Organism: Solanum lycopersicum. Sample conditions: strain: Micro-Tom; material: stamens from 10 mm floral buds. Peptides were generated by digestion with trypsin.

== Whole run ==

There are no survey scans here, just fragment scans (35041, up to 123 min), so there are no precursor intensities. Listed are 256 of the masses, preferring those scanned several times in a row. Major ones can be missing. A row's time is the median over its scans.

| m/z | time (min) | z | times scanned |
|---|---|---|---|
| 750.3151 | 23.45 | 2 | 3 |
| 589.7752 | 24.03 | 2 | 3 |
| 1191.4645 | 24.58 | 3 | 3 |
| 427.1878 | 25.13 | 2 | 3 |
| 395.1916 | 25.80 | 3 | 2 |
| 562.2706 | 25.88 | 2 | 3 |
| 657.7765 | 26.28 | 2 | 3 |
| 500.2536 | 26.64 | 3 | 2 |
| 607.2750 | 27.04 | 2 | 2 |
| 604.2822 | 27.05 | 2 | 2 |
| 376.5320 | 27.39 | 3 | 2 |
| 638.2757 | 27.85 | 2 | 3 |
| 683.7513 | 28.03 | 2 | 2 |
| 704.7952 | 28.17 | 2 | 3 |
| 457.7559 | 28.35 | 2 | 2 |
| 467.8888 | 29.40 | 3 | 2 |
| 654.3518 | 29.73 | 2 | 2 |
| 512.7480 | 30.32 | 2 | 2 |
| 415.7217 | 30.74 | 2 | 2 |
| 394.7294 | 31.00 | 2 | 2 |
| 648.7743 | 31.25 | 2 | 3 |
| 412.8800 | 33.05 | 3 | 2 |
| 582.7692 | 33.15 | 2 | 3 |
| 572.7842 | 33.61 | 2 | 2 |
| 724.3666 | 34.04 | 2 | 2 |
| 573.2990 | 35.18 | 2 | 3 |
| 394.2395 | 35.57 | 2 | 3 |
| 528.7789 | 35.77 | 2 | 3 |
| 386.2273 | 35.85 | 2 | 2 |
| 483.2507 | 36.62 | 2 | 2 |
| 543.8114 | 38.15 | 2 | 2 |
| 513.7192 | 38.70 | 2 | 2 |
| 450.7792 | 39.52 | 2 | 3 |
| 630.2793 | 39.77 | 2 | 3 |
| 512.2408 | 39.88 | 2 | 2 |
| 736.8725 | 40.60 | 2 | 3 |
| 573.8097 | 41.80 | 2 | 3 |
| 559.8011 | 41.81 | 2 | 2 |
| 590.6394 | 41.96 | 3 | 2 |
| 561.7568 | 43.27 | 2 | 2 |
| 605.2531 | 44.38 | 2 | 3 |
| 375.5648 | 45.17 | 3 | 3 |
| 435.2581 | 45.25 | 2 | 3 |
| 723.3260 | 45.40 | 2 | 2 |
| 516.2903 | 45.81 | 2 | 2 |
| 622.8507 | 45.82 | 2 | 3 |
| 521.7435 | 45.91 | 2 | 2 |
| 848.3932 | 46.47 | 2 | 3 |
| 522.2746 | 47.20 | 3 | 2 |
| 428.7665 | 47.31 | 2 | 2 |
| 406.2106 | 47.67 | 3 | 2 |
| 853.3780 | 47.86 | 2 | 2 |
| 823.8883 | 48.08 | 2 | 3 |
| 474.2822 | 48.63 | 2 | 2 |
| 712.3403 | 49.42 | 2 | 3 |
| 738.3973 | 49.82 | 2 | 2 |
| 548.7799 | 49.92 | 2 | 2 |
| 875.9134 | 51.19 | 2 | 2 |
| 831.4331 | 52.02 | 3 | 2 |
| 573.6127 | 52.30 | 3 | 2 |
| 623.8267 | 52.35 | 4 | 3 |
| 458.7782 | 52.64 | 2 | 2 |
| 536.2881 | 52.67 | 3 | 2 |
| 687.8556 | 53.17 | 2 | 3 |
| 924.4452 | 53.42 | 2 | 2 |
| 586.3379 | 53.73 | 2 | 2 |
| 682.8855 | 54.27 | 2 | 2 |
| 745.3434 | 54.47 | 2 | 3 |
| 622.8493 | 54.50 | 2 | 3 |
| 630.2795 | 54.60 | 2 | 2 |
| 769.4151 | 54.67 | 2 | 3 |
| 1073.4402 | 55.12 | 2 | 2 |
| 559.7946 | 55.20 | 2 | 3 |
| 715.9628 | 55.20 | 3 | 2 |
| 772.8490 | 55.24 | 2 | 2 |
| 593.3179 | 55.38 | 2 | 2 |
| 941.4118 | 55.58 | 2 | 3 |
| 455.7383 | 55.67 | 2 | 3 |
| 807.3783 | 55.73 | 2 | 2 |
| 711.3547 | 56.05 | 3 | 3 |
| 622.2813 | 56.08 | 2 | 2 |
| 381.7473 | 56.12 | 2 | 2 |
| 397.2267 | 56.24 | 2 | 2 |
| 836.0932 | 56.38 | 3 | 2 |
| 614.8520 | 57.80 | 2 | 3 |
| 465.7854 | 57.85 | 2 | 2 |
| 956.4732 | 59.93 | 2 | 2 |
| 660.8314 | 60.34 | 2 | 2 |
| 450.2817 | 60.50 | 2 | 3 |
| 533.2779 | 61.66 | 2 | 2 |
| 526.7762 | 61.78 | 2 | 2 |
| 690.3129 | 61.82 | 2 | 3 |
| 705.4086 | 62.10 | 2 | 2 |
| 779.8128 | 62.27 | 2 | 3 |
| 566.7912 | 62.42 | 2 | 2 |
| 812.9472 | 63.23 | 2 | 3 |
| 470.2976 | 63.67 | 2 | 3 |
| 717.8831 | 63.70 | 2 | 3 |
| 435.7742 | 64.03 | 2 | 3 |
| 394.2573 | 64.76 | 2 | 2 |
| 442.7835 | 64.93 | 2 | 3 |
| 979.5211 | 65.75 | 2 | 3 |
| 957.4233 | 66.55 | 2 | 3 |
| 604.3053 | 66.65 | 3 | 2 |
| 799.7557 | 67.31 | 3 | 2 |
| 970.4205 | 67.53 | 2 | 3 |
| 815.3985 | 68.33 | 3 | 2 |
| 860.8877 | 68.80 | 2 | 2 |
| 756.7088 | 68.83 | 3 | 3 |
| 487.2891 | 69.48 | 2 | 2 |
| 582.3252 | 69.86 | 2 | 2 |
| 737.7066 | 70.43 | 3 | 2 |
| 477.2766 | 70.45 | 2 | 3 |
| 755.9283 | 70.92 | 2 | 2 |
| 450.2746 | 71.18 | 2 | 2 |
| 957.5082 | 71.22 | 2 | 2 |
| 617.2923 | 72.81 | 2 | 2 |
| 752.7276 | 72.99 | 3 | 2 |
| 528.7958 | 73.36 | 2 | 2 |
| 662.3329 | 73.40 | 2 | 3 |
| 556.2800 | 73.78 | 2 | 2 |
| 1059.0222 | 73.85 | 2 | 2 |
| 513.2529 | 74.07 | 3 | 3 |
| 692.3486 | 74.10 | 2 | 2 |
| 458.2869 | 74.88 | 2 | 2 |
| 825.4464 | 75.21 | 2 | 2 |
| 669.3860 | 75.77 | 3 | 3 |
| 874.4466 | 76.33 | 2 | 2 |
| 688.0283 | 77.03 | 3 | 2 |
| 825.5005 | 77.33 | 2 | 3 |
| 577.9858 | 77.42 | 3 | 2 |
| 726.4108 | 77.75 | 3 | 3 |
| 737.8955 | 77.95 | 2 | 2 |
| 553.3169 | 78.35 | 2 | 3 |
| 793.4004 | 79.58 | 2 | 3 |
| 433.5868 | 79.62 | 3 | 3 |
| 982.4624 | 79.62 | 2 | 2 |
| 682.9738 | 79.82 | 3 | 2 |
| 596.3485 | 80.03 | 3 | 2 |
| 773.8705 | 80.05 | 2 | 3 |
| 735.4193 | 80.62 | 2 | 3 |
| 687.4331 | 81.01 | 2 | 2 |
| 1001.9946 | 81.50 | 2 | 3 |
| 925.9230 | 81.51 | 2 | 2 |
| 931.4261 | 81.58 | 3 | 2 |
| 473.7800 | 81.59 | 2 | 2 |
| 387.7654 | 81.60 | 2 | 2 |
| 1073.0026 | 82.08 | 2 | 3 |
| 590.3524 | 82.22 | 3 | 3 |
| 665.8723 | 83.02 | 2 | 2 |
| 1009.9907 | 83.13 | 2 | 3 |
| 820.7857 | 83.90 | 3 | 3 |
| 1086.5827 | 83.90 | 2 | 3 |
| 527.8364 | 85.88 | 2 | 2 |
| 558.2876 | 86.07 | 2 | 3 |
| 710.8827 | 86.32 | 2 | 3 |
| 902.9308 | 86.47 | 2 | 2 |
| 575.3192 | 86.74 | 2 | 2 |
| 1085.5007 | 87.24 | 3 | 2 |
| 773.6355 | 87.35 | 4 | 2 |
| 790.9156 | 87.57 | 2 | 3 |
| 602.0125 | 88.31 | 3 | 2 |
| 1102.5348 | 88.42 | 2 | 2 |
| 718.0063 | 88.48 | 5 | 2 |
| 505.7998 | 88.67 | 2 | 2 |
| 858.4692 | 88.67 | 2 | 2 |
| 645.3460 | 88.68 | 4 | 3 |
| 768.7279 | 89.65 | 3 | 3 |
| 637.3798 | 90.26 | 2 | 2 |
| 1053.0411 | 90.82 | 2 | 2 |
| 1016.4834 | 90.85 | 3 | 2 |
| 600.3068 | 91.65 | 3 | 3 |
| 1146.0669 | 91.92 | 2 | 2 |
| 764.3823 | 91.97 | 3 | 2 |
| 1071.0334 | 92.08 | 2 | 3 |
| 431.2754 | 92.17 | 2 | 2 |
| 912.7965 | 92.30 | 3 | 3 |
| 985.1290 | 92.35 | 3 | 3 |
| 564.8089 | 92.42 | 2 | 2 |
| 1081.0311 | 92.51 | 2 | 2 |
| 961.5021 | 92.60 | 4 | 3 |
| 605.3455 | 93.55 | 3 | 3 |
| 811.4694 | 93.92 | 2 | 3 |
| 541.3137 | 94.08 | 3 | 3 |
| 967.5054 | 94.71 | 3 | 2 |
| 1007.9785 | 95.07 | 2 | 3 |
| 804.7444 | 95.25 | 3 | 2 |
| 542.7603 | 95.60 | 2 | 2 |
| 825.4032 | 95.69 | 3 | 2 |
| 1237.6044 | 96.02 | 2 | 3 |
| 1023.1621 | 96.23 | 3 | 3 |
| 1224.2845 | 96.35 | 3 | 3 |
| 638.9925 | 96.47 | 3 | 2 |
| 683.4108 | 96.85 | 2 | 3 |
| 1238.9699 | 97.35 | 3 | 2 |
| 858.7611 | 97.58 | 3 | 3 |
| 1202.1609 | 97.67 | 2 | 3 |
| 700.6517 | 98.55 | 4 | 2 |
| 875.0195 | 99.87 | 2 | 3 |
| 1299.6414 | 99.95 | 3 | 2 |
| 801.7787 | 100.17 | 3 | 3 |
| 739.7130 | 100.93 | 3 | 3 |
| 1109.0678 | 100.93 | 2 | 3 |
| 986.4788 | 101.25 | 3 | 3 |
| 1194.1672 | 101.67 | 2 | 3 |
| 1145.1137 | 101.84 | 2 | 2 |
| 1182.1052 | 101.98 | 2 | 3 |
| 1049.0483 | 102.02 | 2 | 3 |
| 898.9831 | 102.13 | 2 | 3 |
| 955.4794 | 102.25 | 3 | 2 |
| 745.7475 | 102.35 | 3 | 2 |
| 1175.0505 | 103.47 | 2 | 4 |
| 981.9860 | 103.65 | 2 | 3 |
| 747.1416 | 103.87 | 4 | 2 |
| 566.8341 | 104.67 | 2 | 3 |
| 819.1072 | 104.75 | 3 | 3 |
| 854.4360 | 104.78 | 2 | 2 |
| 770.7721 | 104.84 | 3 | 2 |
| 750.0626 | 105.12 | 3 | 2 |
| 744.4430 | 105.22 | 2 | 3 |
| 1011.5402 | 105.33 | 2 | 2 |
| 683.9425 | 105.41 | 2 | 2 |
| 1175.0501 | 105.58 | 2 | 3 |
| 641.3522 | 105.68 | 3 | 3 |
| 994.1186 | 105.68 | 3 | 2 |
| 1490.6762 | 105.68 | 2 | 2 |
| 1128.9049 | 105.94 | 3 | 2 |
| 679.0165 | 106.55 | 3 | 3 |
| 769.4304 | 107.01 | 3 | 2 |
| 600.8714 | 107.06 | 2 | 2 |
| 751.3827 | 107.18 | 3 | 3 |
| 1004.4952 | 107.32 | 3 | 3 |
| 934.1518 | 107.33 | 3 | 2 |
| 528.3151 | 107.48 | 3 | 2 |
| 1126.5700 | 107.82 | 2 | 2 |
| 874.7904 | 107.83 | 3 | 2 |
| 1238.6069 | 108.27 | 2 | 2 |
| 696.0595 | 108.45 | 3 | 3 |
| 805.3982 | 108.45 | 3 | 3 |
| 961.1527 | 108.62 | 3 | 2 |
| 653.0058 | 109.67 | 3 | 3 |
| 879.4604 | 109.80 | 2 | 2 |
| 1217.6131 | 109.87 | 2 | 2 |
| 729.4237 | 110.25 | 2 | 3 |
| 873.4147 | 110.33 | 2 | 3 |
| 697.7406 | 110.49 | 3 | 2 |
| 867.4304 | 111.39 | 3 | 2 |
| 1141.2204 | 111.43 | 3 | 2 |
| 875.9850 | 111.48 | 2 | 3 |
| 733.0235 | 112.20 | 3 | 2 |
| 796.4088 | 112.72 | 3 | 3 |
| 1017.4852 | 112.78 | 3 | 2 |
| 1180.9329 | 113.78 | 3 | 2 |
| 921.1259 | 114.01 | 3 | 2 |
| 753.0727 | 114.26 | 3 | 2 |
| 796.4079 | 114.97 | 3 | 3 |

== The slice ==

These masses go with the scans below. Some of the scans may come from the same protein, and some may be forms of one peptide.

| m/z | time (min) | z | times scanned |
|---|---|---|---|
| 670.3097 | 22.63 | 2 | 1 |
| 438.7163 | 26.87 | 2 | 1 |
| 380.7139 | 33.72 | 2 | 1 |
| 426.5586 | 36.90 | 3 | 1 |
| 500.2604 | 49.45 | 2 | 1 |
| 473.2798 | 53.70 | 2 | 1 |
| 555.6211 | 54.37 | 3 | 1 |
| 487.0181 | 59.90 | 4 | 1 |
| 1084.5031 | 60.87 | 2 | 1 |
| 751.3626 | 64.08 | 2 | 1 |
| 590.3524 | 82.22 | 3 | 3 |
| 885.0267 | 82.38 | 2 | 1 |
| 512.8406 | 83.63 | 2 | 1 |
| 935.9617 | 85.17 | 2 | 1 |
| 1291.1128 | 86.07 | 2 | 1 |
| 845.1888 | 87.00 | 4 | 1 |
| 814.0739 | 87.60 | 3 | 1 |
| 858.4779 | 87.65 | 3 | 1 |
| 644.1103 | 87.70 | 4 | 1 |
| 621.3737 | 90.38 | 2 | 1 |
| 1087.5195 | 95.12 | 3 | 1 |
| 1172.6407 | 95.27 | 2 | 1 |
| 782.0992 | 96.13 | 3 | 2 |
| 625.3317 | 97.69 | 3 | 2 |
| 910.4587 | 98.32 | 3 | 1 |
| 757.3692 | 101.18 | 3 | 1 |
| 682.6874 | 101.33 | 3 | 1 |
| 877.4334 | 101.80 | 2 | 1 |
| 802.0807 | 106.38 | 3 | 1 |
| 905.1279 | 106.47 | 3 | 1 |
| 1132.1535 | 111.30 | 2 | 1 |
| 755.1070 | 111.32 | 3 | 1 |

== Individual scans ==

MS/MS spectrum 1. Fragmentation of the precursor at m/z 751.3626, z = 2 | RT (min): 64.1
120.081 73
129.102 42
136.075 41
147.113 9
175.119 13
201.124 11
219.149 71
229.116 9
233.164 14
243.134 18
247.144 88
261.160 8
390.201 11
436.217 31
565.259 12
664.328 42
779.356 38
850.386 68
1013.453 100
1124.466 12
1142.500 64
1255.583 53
Matched peaks:
175.12 y(1)
436.22 y(4)
565.26 y(5)
664.33 y(6)
779.36 y(7)
850.39 y(8)
1013.45 y(9)
1142.50 y(10)
1255.58 y(11)
247.14 b(2)
219.15 a(2)
233.16 int. FL-CO
243.13 int. LE
261.16 int. FL
390.20 int. FLE
120.08 immonium F
136.08 immonium Y
Putative peptide: VFLEYADVESSSR - near certain, 99%

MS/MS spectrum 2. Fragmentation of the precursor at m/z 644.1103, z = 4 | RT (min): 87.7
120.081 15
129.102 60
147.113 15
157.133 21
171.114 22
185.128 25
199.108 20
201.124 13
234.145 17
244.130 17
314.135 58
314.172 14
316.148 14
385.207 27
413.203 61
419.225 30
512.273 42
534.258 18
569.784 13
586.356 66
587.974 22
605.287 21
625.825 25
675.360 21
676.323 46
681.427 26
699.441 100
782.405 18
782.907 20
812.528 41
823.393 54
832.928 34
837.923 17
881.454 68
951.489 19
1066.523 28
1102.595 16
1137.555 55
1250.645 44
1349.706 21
Matched peaks:
147.11 y(1)
234.15 y(2)
419.23 y(4)
534.26 y(5)
605.29 y(6)
676.32 y(7)
823.39 y(8)
951.49 y(9)
1066.52 y(10)
1137.56 y(11)
1250.65 y(12)
625.83 y(12)++
1349.71 y(13)
675.36 y(13)++
782.41 y(15)++
832.93 y(16)++
881.45 y(17)++
587.97 y(17)+++
586.36 b(6)
699.44 b(7)
812.53 b(8)
129.10 y(1)-H2O
681.43 b(7)-H2O
157.13 int. IA-CO
171.11 int. PT-CO
185.13 int. IA
199.11 int. PT
201.12 int. SL
244.13 int. DK
314.14 int. PTD
314.17 int. DVV
316.15 int. TDV
413.20 int. PTDV
512.27 int. PTDVV
120.08 immonium F
782.91 y(15)++ isotope
Putative peptide: TKGVSLLLPTDVVIADKFAADANSK - near certain, 99%

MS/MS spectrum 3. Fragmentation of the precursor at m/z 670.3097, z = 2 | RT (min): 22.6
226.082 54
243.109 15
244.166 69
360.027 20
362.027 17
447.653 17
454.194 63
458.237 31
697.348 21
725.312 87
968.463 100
Matched peaks:
244.17 y(2)
697.35 y(7)
968.46 y(10)
226.08 b(2)-H2O
243.11 int. NQ
454.19 int. PSGPD
Putative peptide: ENQPSSPSGPDPK - very likely, 90%

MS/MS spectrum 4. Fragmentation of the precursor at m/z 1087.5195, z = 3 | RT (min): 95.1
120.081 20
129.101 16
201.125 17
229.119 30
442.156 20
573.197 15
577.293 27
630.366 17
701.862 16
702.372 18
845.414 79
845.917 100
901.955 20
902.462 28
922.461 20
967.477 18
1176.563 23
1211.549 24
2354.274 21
Matched peaks: no ion series assigned
Putative peptide: unassigned

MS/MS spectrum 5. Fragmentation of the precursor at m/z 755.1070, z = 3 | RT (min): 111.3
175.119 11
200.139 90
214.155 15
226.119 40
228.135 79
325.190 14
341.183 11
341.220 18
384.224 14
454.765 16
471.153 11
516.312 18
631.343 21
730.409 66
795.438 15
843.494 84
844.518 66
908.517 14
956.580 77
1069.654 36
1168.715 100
Matched peaks:
175.12 y(1)
516.31 y(4)
631.34 y(5)
730.41 y(6)
843.49 y(7)
956.58 y(8)
1069.65 y(9)
341.22 b(3)
795.44 b(8)
908.52 b(9)
214.16 a(2)
341.18 int. SGPV
Putative peptide: QIVNSGPVIASQLLLVDEVIR - near certain, 99%

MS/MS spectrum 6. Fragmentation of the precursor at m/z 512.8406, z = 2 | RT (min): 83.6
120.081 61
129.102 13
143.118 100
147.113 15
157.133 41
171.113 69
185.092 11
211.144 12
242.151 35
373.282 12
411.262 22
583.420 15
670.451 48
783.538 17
Matched peaks:
147.11 y(1)
373.28 y(3)
583.42 y(5)
670.45 y(6)
783.54 y(7)
171.11 b(2)
242.15 b(3)
129.10 y(1)-H2O
143.12 a(2)
185.09 int. SP
211.14 int. PI
411.26 int. LSPI
Putative peptide: GLALSPILLK - very likely, 90%

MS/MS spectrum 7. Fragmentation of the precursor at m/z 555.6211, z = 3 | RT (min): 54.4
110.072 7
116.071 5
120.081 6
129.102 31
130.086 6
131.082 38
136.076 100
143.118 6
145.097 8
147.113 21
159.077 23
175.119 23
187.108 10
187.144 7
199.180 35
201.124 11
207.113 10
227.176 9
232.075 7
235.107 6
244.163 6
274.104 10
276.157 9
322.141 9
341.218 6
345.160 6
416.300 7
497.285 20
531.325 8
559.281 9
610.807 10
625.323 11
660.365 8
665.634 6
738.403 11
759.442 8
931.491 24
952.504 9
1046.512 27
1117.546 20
Matched peaks:
175.12 y(1)
416.30 y(3)
531.33 y(4)
660.37 y(5)
759.44 y(6)
931.49 y(8)
1046.51 y(9)
1117.55 y(10)
559.28 y(10)++
227.18 b(2)
199.18 a(2)
201.12 int. LS
207.11 int. AY-CO
235.11 int. AY
322.14 int. SAY
136.08 immonium Y
Putative peptide: LLSAYADGDVEDIKR - near certain, 99%
Likely interfering peptide: SADVISYVEK/2 at m/z 555.79, with y(1) 147.11, b(2) 159.08, b(3) 274.10, y(2) 276.16, y(5) 625.32, y(6) 738.40, y(8) 952.50

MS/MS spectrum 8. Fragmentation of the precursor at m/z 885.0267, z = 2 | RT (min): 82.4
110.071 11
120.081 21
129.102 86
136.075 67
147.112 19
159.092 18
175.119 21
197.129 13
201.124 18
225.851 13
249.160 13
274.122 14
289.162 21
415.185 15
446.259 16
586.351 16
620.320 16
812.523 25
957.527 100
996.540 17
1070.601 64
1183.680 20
Relative to scan 2, the neutral mass is about 804.37 Da lighter. The peaks in common include scan 2's b(6), b(8) and y(1).
Matched peaks:
147.11 y(1)
446.26 y(4)
957.53 y(9)
1070.60 y(10)
1183.68 y(11)
586.35 b(6)
812.52 b(8)
129.10 y(1)-H2O
201.12 int. SL
Putative peptide: TKGVSLLLPTDVVIADK - very likely, 90%

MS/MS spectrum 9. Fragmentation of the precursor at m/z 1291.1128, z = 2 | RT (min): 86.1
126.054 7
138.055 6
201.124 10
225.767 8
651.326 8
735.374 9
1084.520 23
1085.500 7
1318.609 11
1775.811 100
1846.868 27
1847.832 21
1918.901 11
Matched peaks:
651.33 y(6)
1084.52 y(10)
1318.61 y(12)
1775.81 y(16)
1846.87 y(17)
201.12 b(2)
735.37 b(7)
Putative peptide: TVVSYNAAPSSWSFGQTFSGGQFR - very likely, 90%

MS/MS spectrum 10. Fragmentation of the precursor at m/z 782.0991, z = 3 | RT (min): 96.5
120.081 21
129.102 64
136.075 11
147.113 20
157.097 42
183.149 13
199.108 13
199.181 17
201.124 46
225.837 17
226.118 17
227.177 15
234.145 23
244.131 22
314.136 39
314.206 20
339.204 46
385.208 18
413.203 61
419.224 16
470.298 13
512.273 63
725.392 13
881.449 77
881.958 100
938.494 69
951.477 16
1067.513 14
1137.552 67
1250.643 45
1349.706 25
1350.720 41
Compared with scan 2, this peptide measures about 229.14 Da lighter. The peaks in common include that scan's y(1), y(2), y(4), y(9), y(11), y(12), y(13) and y(17)++. Shifted by that mass: that scan's b(7) to 470.30 (b(5) here).
Matched peaks:
147.11 y(1)
234.15 y(2)
419.22 y(4)
951.48 y(9)
1137.55 y(11)
1250.64 y(12)
1349.71 y(13)
881.45 y(17)++
157.10 b(2)
244.13 b(3)
470.30 b(5)
226.12 b(3)-H2O
339.20 b(4)-H2O
129.10 a(2)
199.11 int. PT
199.18 int. LL-CO
201.12 int. SL
227.18 int. LL
314.14 int. PTD
314.21 int. SLL
413.20 int. PTDV
512.27 int. PTDVV
120.08 immonium F
881.96 y(17)++ isotope
Putative peptide: GVSLLLPTDVVIADKFAADANSK - near certain, 99%

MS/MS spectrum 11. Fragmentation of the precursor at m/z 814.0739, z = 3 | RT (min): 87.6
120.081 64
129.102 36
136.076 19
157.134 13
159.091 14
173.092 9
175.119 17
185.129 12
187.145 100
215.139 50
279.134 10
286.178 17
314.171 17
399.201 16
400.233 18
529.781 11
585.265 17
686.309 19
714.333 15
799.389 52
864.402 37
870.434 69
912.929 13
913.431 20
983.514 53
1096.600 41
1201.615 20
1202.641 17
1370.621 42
Matched peaks:
399.20 y(3)
585.27 y(5)
686.31 y(6)
799.39 y(7)
870.43 y(8)
983.51 y(9)
1096.60 y(10)
215.14 b(2)
286.18 b(3)
129.10 y(1)-H2O
187.15 a(2)
157.13 int. LA-CO
185.13 int. LA
314.17 int. LAE
Putative peptide: TLAENSGLDTQDVIIALTGEHDK - very likely, 90%

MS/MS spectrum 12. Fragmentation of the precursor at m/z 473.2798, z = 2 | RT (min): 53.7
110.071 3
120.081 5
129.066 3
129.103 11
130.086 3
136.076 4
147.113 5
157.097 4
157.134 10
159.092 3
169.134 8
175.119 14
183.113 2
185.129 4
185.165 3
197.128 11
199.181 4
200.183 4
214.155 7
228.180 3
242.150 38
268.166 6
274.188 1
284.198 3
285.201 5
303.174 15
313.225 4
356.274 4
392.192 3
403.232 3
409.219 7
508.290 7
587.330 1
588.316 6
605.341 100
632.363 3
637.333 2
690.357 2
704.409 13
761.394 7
Matched peaks:
175.12 y(1)
409.22 y(3)
508.29 y(4)
605.34 y(5)
303.17 y(5)++
704.41 y(6)
129.07 b(2)
242.15 b(3)
392.19 y(3)-NH3
588.32 y(5)-NH3
214.16 a(3)
169.13 int. VP-CO
197.13 int. VP
268.17 int. PVA
136.08 immonium Y
Putative peptide: AGIVPVAYR - very likely, 90% / AGIVPVSFR - long shot, 5%
Another sequence also explains some of the peaks.

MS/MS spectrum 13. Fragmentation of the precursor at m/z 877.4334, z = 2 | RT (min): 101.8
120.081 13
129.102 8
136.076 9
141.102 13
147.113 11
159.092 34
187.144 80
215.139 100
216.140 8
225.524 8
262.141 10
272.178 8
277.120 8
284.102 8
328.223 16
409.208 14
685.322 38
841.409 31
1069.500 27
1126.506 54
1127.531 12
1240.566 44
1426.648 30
Matched peaks:
147.11 y(1)
262.14 y(2)
409.21 y(3)
685.32 y(5)
841.41 y(7)
1069.50 y(9)
1240.57 y(11)
1426.65 y(12)
215.14 b(2)
328.22 b(3)
129.10 y(1)-H2O
187.14 a(2)
277.12 int. FE
120.08 immonium F
159.09 immonium W
Putative peptide: TIIWNGPMGVFEFDK - near certain, 99%

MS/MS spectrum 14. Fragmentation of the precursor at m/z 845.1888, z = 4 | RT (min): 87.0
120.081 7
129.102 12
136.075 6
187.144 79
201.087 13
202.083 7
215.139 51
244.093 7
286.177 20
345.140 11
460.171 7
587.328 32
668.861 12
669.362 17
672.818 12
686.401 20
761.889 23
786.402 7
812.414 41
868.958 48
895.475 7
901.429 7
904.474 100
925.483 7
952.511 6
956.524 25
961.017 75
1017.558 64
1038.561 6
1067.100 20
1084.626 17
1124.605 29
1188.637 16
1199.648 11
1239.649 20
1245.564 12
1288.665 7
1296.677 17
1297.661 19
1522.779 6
Compared with scan 11, the neutral mass is about 937.53 Da heavier. The peaks in common include that scan's b(2) and b(3). Moved by the same mass: scan 11's y(5) to 1522.78 (y(14) here).
Matched peaks:
587.33 y(5)
686.40 y(6)
956.52 y(9)
1084.63 y(10)
1199.65 y(11)
668.86 y(12)++
1522.78 y(14)
761.89 y(14)++
812.41 y(15)++
868.96 y(16)++
904.47 y(17)++
961.02 y(18)++
1017.56 y(19)++
1067.10 y(20)++
1124.61 y(21)++
1188.64 y(22)++
1296.68 y(24)++
215.14 b(2)
286.18 b(3)
786.40 b(8)
901.43 b(9)
1245.56 b(12)
669.36 y(6)-NH3
895.48 y(17)-H2O++
952.51 y(18)-NH3++
187.14 a(2)
201.09 int. AE
202.08 int. NS
244.09 int. EN
345.14 int. DTQ
460.17 int. DTQD
Putative peptide: TLAENSGLDTQDVIIALTGEHDKGNVVGLNQR - near certain, 99%

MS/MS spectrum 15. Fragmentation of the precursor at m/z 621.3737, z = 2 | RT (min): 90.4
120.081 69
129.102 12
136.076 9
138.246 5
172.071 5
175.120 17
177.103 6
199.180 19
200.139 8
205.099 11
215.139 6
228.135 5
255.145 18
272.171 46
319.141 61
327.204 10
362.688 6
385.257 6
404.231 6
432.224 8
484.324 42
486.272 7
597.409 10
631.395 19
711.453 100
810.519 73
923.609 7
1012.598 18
Matched peaks:
175.12 y(1)
272.17 y(2)
385.26 y(3)
484.32 y(4)
597.41 y(5)
711.45 y(6)
810.52 y(7)
923.61 y(8)
205.10 b(2)
319.14 b(3)
432.22 b(4)
255.15 y(2)-NH3
177.10 a(2)
404.23 a(4)
172.07 int. GN
200.14 int. NL-CO
228.14 int. NL
327.20 int. NLV
120.08 immonium F
Putative peptide: FGNLVNLVIPR - near certain, 99%

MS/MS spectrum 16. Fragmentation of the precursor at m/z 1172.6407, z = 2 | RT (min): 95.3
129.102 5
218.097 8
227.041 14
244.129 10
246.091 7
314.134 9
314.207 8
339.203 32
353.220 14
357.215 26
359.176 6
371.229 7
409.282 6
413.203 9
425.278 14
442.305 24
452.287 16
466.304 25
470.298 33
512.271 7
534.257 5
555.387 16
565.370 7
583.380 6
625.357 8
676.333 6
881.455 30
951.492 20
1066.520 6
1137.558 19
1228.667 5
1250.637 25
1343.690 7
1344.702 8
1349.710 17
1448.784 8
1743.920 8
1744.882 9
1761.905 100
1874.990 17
The same neutral mass as scan 10, in a different charge state. Recurring here: that scan's b(3), b(5), y(9), y(11), y(12), y(13) and y(17)++.
Matched peaks:
534.26 y(5)
676.33 y(7)
951.49 y(9)
1066.52 y(10)
1137.56 y(11)
1250.64 y(12)
1349.71 y(13)
1448.78 y(14)
1761.91 y(17)
881.46 y(17)++
1874.99 y(18)
244.13 b(3)
357.22 b(4)
470.30 b(5)
583.38 b(6)
1744.88 y(17)-NH3
339.20 b(4)-H2O
452.29 b(5)-H2O
565.37 b(6)-H2O
129.10 a(2)
442.31 a(5)
555.39 a(6)
314.13 int. PTD
314.21 int. SLL
413.20 int. PTDV
425.28 int. LLPT
512.27 int. PTDVV
625.36 int. PTDVVI
Putative peptide: GVSLLLPTDVVIADKFAADANSK - near certain, 99%

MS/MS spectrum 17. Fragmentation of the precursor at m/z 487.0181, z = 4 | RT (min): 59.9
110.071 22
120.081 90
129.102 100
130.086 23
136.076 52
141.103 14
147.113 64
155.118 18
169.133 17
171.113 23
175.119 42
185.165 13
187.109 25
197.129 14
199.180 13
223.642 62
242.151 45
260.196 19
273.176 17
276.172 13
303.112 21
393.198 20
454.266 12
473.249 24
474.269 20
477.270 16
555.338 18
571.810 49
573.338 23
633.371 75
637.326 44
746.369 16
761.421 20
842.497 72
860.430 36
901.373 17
Matched peaks:
147.11 y(1)
260.20 y(2)
842.50 y(7)
571.81 y(10)++
637.33 y(11)++
276.17 b(2)
474.27 b(4)
573.34 b(5)
129.10 y(1)-H2O
130.09 y(1)-NH3
477.27 y(8)-H2O++
555.34 b(5)-H2O
303.11 int. MGN
120.08 immonium F
Putative peptide: FKTPVVMGNEPDKEILK - near certain, 99%

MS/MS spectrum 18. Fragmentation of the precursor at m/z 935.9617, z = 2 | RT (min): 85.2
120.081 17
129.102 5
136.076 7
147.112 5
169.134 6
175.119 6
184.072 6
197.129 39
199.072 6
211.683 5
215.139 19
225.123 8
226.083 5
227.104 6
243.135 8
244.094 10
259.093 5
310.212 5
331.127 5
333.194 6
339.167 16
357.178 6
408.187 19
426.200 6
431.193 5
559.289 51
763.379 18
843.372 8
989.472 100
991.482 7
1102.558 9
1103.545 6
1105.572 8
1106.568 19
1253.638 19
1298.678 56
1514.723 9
Matched peaks:
147.11 y(1)
333.19 y(2)
559.29 y(4)
763.38 y(6)
989.47 y(8)
1102.56 y(9)
1298.68 y(11)
243.14 b(2)
357.18 b(3)
129.10 y(1)-H2O
225.12 b(2)-H2O
339.17 b(3)-H2O
426.20 b(4)-H2O
215.14 a(2)
169.13 int. PV-CO
197.13 int. PV
227.10 int. EP
310.21 int. PVI
331.13 int. NSE
431.19 int. PEGF
120.08 immonium F
Putative peptide: ELNSEPVIPEGFPEWK - near certain, 99%

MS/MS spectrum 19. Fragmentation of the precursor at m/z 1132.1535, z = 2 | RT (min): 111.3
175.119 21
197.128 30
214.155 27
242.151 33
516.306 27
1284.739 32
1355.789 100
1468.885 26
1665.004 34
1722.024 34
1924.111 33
Matched peaks:
175.12 y(1)
516.31 y(4)
1284.74 y(11)
1355.79 y(12)
1468.89 y(13)
1665.00 y(15)
1722.02 y(16)
242.15 b(2)
214.16 a(2)
197.13 int. PV
Putative peptide: QIVNSGPVIASQLLLVDEVIR - very likely, 90%

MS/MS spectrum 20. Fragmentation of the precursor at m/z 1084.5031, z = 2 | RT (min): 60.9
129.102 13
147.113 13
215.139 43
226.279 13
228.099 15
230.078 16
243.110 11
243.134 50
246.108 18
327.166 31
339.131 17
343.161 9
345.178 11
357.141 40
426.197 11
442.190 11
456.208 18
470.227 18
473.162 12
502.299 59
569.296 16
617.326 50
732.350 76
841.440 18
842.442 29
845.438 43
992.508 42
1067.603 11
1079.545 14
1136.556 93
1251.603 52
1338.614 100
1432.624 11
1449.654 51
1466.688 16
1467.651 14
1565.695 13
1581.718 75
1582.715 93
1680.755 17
Matched peaks:
147.11 y(1)
502.30 y(4)
617.33 y(5)
732.35 y(6)
845.44 y(7)
992.51 y(8)
1079.55 y(9)
1136.56 y(10)
1251.60 y(11)
1338.61 y(12)
1466.69 y(13)
1581.72 y(14)
1680.76 y(15)
243.13 b(2)
129.10 y(1)-H2O
1449.65 y(13)-NH3
470.23 b(5)-H2O
569.30 b(6)-H2O
215.14 a(2)
228.10 int. SGT-H2O
230.08 int. DN
243.11 int. NQ
246.11 int. SGT
343.16 int. VDQ
345.18 int. SGTV
473.16 int. DDNQ
1582.72 y(14) isotope
Putative peptide: IESGTVDQSDGSFLDDNQIK - near certain, 99%

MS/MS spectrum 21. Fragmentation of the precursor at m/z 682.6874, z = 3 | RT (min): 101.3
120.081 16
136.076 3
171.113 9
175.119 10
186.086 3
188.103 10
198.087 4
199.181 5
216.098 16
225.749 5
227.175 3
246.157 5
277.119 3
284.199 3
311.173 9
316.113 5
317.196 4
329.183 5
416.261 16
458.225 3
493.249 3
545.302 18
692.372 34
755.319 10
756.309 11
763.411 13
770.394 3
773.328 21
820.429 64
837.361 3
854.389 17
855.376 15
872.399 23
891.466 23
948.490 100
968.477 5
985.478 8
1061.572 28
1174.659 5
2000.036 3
Matched peaks:
175.12 y(1)
246.16 y(2)
317.20 y(3)
416.26 y(4)
545.30 y(5)
692.37 y(6)
763.41 y(7)
820.43 y(8)
891.47 y(9)
948.49 y(10)
1061.57 y(11)
1174.66 y(12)
216.10 b(2)
329.18 b(3)
458.23 b(4)
773.33 b(7)
872.40 b(8)
985.48 b(9)
198.09 b(2)-H2O
311.17 b(3)-H2O
755.32 b(7)-H2O
756.31 b(7)-NH3
854.39 b(8)-H2O
855.38 b(8)-NH3
188.10 a(2)
171.11 int. AV
186.09 int. GAG
199.18 int. IL-CO
227.18 int. IL
277.12 int. FE
284.20 int. AVI
316.11 int. DEA
120.08 immonium F
Putative peptide: NTIEDEAVILGAGAFEVAAR - near certain, 99%

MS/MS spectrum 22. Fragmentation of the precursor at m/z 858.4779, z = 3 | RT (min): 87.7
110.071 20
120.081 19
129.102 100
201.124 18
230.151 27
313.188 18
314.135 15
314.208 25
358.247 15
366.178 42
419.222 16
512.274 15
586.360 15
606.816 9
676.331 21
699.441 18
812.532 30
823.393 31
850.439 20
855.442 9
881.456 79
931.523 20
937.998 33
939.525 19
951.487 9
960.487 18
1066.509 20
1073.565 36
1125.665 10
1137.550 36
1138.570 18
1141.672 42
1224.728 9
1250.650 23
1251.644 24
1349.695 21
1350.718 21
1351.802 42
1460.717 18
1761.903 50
The same neutral mass as scan 2, in a different charge state and at about the same time. Recurring here: that scan's y(7), y(8), y(9), y(10), y(11), y(12), y(13) and y(17)++.
Matched peaks:
419.22 y(4)
676.33 y(7)
823.39 y(8)
951.49 y(9)
1066.51 y(10)
1137.55 y(11)
1250.65 y(12)
1349.70 y(13)
1761.90 y(17)
881.46 y(17)++
938.00 y(18)++
230.15 b(2)
586.36 b(6)
699.44 b(7)
812.53 b(8)
1125.67 b(11)
1224.73 b(12)
129.10 y(1)-H2O
201.12 int. SL
314.14 int. PTD
314.21 int. SLL
512.27 int. PTDVV
120.08 immonium F
1251.64 y(12) isotope
Putative peptide: TKGVSLLLPTDVVIADKFAADANSK - near certain, 99%

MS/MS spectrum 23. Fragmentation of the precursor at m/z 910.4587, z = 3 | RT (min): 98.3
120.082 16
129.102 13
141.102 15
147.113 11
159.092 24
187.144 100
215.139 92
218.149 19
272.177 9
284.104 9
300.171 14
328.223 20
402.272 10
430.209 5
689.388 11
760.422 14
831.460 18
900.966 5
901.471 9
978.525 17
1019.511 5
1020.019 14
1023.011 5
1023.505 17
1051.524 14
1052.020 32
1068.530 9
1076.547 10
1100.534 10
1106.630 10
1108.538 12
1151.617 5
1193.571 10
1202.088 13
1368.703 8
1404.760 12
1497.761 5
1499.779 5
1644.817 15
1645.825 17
Compared with scan 13, this peptide measures about 975.50 Da heavier. Recurring here: that scan's b(2), b(3) and y(1).
Matched peaks:
147.11 y(1)
218.15 y(2)
402.27 y(4)
689.39 y(7)
760.42 y(8)
831.46 y(9)
978.53 y(10)
1106.63 y(11)
1368.70 y(13)
1497.76 y(14)
1644.82 y(15)
900.97 y(17)++
1023.01 y(19)++
1051.52 y(20)++
1108.54 y(21)++
215.14 b(2)
328.22 b(3)
129.10 y(1)-H2O
1076.55 y(21)-CH4SO++
1068.53 b(10)-NH3
187.14 a(2)
272.18 int. IW-CO
300.17 int. IW
120.08 immonium F
159.09 immonium W
901.47 y(17)++ isotope
1052.02 y(20)++ isotope
1645.83 y(15) isotope
Putative peptide: TIIWNGPM[Oxidation]GVFEFDKFAAGTEAIAK - near certain, 99%

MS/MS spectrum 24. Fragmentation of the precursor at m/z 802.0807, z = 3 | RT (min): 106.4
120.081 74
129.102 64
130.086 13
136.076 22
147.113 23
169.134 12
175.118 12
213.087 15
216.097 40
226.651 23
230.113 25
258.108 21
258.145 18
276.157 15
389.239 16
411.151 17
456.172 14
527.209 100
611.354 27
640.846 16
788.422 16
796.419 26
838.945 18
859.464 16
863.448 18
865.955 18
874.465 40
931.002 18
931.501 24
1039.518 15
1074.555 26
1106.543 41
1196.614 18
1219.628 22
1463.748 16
Matched peaks:
147.11 y(1)
276.16 y(2)
389.24 y(3)
863.45 y(7)
1106.54 y(9)
1219.63 y(10)
788.42 y(13)++
838.95 y(14)++
874.47 y(15)++
931.00 y(16)++
258.11 b(2)
129.10 y(1)-H2O
130.09 y(1)-NH3
258.15 y(2)-H2O
865.96 y(15)-NH3++
456.17 b(4)-NH3
527.21 b(5)-NH3
1039.52 b(10)-H2O
640.85 b(12)-H2O++
230.11 a(2)
796.42 precursor-NH3+++
216.10 int. TN
931.50 y(16)++ isotope
Putative peptide: QETNALATLDKLNETLEMLEK - near certain, 99%

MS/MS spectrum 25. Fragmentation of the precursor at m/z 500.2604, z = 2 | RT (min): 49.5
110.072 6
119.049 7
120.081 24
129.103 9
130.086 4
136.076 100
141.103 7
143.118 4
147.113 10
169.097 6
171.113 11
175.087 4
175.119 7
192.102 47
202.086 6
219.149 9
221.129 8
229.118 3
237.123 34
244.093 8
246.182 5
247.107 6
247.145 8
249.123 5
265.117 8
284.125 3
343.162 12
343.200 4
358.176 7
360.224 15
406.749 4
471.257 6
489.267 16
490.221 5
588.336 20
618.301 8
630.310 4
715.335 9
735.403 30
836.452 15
Matched peaks:
147.11 y(1)
246.18 y(2)
360.22 y(3)
489.27 y(4)
588.34 y(5)
735.40 y(6)
836.45 y(7)
265.12 b(2)
129.10 y(1)-H2O
130.09 y(1)-NH3
343.20 y(3)-NH3
471.26 y(4)-H2O
247.11 b(2)-H2O
237.12 a(2)
219.15 int. FV-CO
221.13 int. TF-CO
229.12 int. VE
244.09 int. EN
247.15 int. FV
249.12 int. TF
343.16 int. VEN
120.08 immonium F
136.08 immonium Y
Putative peptide: YTFVENVK - near certain, 99%

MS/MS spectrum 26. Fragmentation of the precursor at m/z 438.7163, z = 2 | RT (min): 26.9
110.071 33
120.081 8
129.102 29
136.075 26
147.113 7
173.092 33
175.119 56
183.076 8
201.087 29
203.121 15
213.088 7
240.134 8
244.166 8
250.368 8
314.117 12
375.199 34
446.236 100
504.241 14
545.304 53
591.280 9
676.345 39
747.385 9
Matched peaks:
175.12 y(1)
375.20 y(3)
446.24 y(4)
545.30 y(5)
676.35 y(6)
747.39 y(7)
201.09 b(2)
183.08 b(2)-H2O
314.12 b(3)-H2O
173.09 a(2)
Putative peptide: EAMVAAER - near certain, 99%

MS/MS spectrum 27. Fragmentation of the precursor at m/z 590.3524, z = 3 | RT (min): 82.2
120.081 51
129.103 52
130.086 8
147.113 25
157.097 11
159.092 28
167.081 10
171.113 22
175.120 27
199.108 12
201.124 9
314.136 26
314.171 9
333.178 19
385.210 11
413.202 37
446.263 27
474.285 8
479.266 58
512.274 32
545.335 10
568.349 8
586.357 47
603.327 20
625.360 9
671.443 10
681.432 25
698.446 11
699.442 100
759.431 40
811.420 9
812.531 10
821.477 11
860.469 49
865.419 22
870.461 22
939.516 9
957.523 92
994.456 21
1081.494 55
The same neutral mass as scan 8, in a different charge state and at about the same time. Shared peaks include that scan's b(6), b(8), y(1), y(4) and y(9).
Matched peaks:
147.11 y(1)
333.18 y(3)
446.26 y(4)
545.34 y(5)
759.43 y(7)
860.47 y(8)
957.52 y(9)
479.27 y(9)++
586.36 b(6)
699.44 b(7)
812.53 b(8)
129.10 y(1)-H2O
130.09 y(1)-NH3
939.52 y(9)-H2O
568.35 b(6)-H2O
681.43 b(7)-H2O
671.44 a(7)
157.10 int. GV
171.11 int. PT-CO
199.11 int. PT
201.12 int. SL
314.14 int. PTD
314.17 int. DVV
413.20 int. PTDV
512.27 int. PTDVV
625.36 int. PTDVVI
Putative peptide: TKGVSLLLPTDVVIADK - near certain, 99%

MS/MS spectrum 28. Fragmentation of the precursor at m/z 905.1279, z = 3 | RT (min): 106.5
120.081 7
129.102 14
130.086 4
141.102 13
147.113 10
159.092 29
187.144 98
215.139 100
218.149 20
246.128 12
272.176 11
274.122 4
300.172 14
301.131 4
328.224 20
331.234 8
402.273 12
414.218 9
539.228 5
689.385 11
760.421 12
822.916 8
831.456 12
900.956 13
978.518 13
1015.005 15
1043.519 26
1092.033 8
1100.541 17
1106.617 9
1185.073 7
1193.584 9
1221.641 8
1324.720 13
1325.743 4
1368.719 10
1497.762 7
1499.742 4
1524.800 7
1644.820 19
Against scan 23, the neutral mass is about 15.99 Da lighter. Shared peaks include that scan's y(8), y(9), y(10), y(11), y(13), y(14), y(15) and y(17)++. Moved by the same mass, divided by the ion's charge: scan 23's y(19)++ to 1015.01, y(20)++ to 1043.52, y(21)++ to 1100.54.
Matched peaks:
147.11 y(1)
218.15 y(2)
331.23 y(3)
402.27 y(4)
689.39 y(7)
760.42 y(8)
831.46 y(9)
978.52 y(10)
1106.62 y(11)
1221.64 y(12)
1368.72 y(13)
1497.76 y(14)
1644.82 y(15)
822.92 y(15)++
900.96 y(17)++
1015.01 y(19)++
1043.52 y(20)++
1100.54 y(21)++
1193.58 y(22)++
215.14 b(2)
328.22 b(3)
1092.03 b(20)++
129.10 y(1)-H2O
130.09 y(1)-NH3
1185.07 y(22)-NH3++
187.14 a(2)
272.18 int. IW-CO
300.17 int. IW
301.13 int. WN
120.08 immonium F
159.09 immonium W
Putative peptide: TIIWNGPMGVFEFDKFAAGTEAIAK - near certain, 99%

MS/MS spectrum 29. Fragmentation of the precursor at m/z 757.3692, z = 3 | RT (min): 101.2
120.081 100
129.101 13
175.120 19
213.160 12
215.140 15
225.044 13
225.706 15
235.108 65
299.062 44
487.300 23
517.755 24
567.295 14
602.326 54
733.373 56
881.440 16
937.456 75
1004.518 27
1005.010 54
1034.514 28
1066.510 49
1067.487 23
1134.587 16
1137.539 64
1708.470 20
Matched peaks:
175.12 y(1)
487.30 y(4)
602.33 y(5)
733.37 y(6)
937.46 y(8)
1066.51 y(9)
1137.54 y(10)
1004.52 y(18)++
1034.51 b(9)
517.76 b(9)++
567.30 b(10)++
235.11 a(2)
120.08 immonium F
Putative peptide: DFGSIRPNFVAEGFMDALQR - very likely, 90%

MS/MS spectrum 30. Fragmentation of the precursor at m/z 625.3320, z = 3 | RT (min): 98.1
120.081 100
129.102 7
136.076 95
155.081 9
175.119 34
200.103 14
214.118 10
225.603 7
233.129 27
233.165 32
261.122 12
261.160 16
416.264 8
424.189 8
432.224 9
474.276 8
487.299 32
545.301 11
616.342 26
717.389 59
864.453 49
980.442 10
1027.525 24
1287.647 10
Matched peaks:
175.12 y(1)
416.26 y(3)
487.30 y(4)
616.34 y(5)
717.39 y(6)
864.45 y(7)
1027.53 y(8)
1287.65 y(10)
261.16 b(2)
474.28 b(5)
233.17 a(2)
200.10 int. AQ
214.12 int. VGG
233.13 int. PY-CO
261.12 int. PY
424.19 int. PYY
120.08 immonium F
136.08 immonium Y
Putative peptide: IFVGGLPYYFTEAQIR - near certain, 99%

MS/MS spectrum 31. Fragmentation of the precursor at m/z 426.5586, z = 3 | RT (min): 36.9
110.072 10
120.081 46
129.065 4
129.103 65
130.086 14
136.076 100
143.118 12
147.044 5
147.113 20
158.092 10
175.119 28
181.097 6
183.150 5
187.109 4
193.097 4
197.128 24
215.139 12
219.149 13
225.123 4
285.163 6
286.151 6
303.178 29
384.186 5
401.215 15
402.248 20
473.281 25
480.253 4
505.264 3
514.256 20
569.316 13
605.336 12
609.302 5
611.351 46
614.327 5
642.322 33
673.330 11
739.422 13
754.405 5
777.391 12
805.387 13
Matched peaks:
175.12 y(1)
303.18 y(3)
402.25 y(4)
473.28 y(5)
514.26 b(4)
642.32 b(6)
805.39 b(7)
158.09 y(1)-NH3
286.15 y(3)-NH3
614.33 a(6)
777.39 a(7)
129.07 int. AG
136.08 immonium Y
Putative peptide: RLEDAGYAVGAR - near certain, 99%

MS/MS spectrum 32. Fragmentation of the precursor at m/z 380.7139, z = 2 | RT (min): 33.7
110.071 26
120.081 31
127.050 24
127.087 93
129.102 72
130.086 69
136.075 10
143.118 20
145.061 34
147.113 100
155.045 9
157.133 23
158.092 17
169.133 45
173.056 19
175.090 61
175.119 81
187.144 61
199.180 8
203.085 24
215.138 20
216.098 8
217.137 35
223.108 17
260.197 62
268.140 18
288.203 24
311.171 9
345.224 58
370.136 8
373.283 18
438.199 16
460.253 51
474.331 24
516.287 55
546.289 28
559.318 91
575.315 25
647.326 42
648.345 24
Matched peaks:
147.11 y(1)
260.20 y(2)
373.28 y(3)
474.33 y(4)
173.06 b(2)
129.10 y(1)-H2O
130.09 y(1)-NH3
155.05 b(2)-H2O
370.14 b(4)-H2O
145.06 a(2)
Putative peptide: DGNTLLK - near certain, 99%

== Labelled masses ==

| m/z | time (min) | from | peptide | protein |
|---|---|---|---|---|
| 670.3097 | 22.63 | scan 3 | ENQPSSPSGPDPK | Non-haem dioxygenase N-terminal domain-containing protein (A0A3Q7IES1) |
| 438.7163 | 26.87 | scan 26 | EAMVAAER | T-complex protein 1 subunit zeta (A0A3Q7FJZ3) |
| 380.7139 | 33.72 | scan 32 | DGNTLLK | T-complex protein 1 subunit zeta (A0A3Q7FJZ3) |
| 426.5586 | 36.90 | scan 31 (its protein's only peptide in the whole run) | RLEDAGYAVGAR | Transcription factor CBF/NF-Y/archaeal histone domain-containing protein (A0A3Q7GRZ3) (rests on one peptide) |
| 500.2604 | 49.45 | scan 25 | YTFVENVK | T-complex protein 1 subunit zeta (A0A3Q7FJZ3) |
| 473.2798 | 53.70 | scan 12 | AGIVPVAYR | EXPA5 |
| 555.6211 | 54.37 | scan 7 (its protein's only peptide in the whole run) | LLSAYADGDVEDIKR | Vacuolar protein sorting-associated protein 54 C-terminal domain-containing protein (A0A3Q7F3B6) (rests on one peptide) |
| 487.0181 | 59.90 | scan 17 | FKTPVVMGNEPDKEILK | T-complex protein 1 subunit zeta (A0A3Q7FJZ3) |
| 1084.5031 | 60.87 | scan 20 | IESGTVDQSDGSFLDDNQIK | Ferredoxin (A0A3Q7IZ96) |
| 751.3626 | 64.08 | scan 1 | VFLEYADVESSSR | RRM domain-containing protein (A0A3Q7JRX0) |
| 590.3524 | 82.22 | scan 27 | TKGVSLLLPTDVVIADK | Phosphoglycerate kinase (A0A3Q7HGJ9) |
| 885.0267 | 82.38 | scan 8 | TKGVSLLLPTDVVIADK | Phosphoglycerate kinase (A0A3Q7HGJ9) |
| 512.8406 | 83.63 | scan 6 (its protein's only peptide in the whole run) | GLALSPILLK | Exocyst component Exo84 C-terminal domain-containing protein (K4BNJ1) (rests on one peptide) |
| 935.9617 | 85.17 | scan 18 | ELNSEPVIPEGFPEWK | Non-haem dioxygenase N-terminal domain-containing protein (A0A3Q7IES1) |
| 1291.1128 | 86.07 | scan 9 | TVVSYNAAPSSWSFGQTFSGGQFR | EXPA5 |
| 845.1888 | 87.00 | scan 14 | TLAENSGLDTQDVIIALTGEHDKGNVVGLNQR | T-complex protein 1 subunit zeta (A0A3Q7FJZ3) |
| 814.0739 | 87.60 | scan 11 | TLAENSGLDTQDVIIALTGEHDK | T-complex protein 1 subunit zeta (A0A3Q7FJZ3) |
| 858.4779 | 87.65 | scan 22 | TKGVSLLLPTDVVIADKFAADANSK | Phosphoglycerate kinase (A0A3Q7HGJ9) |
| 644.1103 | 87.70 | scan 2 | TKGVSLLLPTDVVIADKFAADANSK | Phosphoglycerate kinase (A0A3Q7HGJ9) |
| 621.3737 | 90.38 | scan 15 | FGNLVNLVIPR | RRM domain-containing protein (A0A3Q7JRX0) |
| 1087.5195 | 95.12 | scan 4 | unassigned | - |
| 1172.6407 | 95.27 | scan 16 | GVSLLLPTDVVIADKFAADANSK | Phosphoglycerate kinase (A0A3Q7HGJ9) |
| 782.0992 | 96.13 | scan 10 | GVSLLLPTDVVIADKFAADANSK | Phosphoglycerate kinase (A0A3Q7HGJ9) |
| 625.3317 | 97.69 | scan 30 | IFVGGLPYYFTEAQIR | RRM domain-containing protein (A0A3Q7JRX0) |
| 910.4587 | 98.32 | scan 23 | TIIWNGPM[Oxidation]GVFEFDKFAAGTEAIAK | Phosphoglycerate kinase (A0A3Q7HGJ9) |
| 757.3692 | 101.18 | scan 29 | DFGSIRPNFVAEGFMDALQR | UBX domain-containing protein (A0A3Q7HID1) |
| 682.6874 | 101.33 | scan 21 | NTIEDEAVILGAGAFEVAAR | T-complex protein 1 subunit zeta (A0A3Q7FJZ3) |
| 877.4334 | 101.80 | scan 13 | TIIWNGPMGVFEFDK | Phosphoglycerate kinase (A0A3Q7HGJ9) |
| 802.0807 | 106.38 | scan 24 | QETNALATLDKLNETLEMLEK | Uncharacterized protein (A0A3Q7JPX8) |
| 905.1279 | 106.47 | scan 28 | TIIWNGPMGVFEFDKFAAGTEAIAK | Phosphoglycerate kinase (A0A3Q7HGJ9) |
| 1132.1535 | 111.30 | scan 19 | QIVNSGPVIASQLLLVDEVIR | T-complex protein 1 subunit zeta (A0A3Q7FJZ3) |
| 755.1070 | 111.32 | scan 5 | QIVNSGPVIASQLLLVDEVIR | T-complex protein 1 subunit zeta (A0A3Q7FJZ3) |

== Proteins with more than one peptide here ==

- Scans 1, 15 and 30: 3 peptides of RRM domain-containing protein (A0A3Q7JRX0). These scans cover residues 439-454, 583-593 and 607-619 of its 651 residues.
- Scans 2, 8, 10, 13, 16, 22, 23, 27 and 28: 5 peptides of Phosphoglycerate kinase (A0A3Q7HGJ9). These scans cover residues 742-766 and 799-823 of its 883 residues.
- Scans 3 and 18: 2 peptides of Non-haem dioxygenase N-terminal domain-containing protein (A0A3Q7IES1). These scans cover residues 110-122 and 140-155 of its 214 residues.
- Scans 5, 11, 14, 17, 19, 21, 25, 26 and 32: 8 peptides of T-complex protein 1 subunit zeta (LOC101258617, A0A3Q7FJZ3). These scans cover residues 58-64, 136-152, 260-267, 363-370, 403-422, 454-485 and 506-526 of its 535 residues.
- Scans 9 and 12: 2 peptides of Expansin (EXPA5, Q9ZP31). These scans cover residues 129-137 and 216-239 of its 239 residues.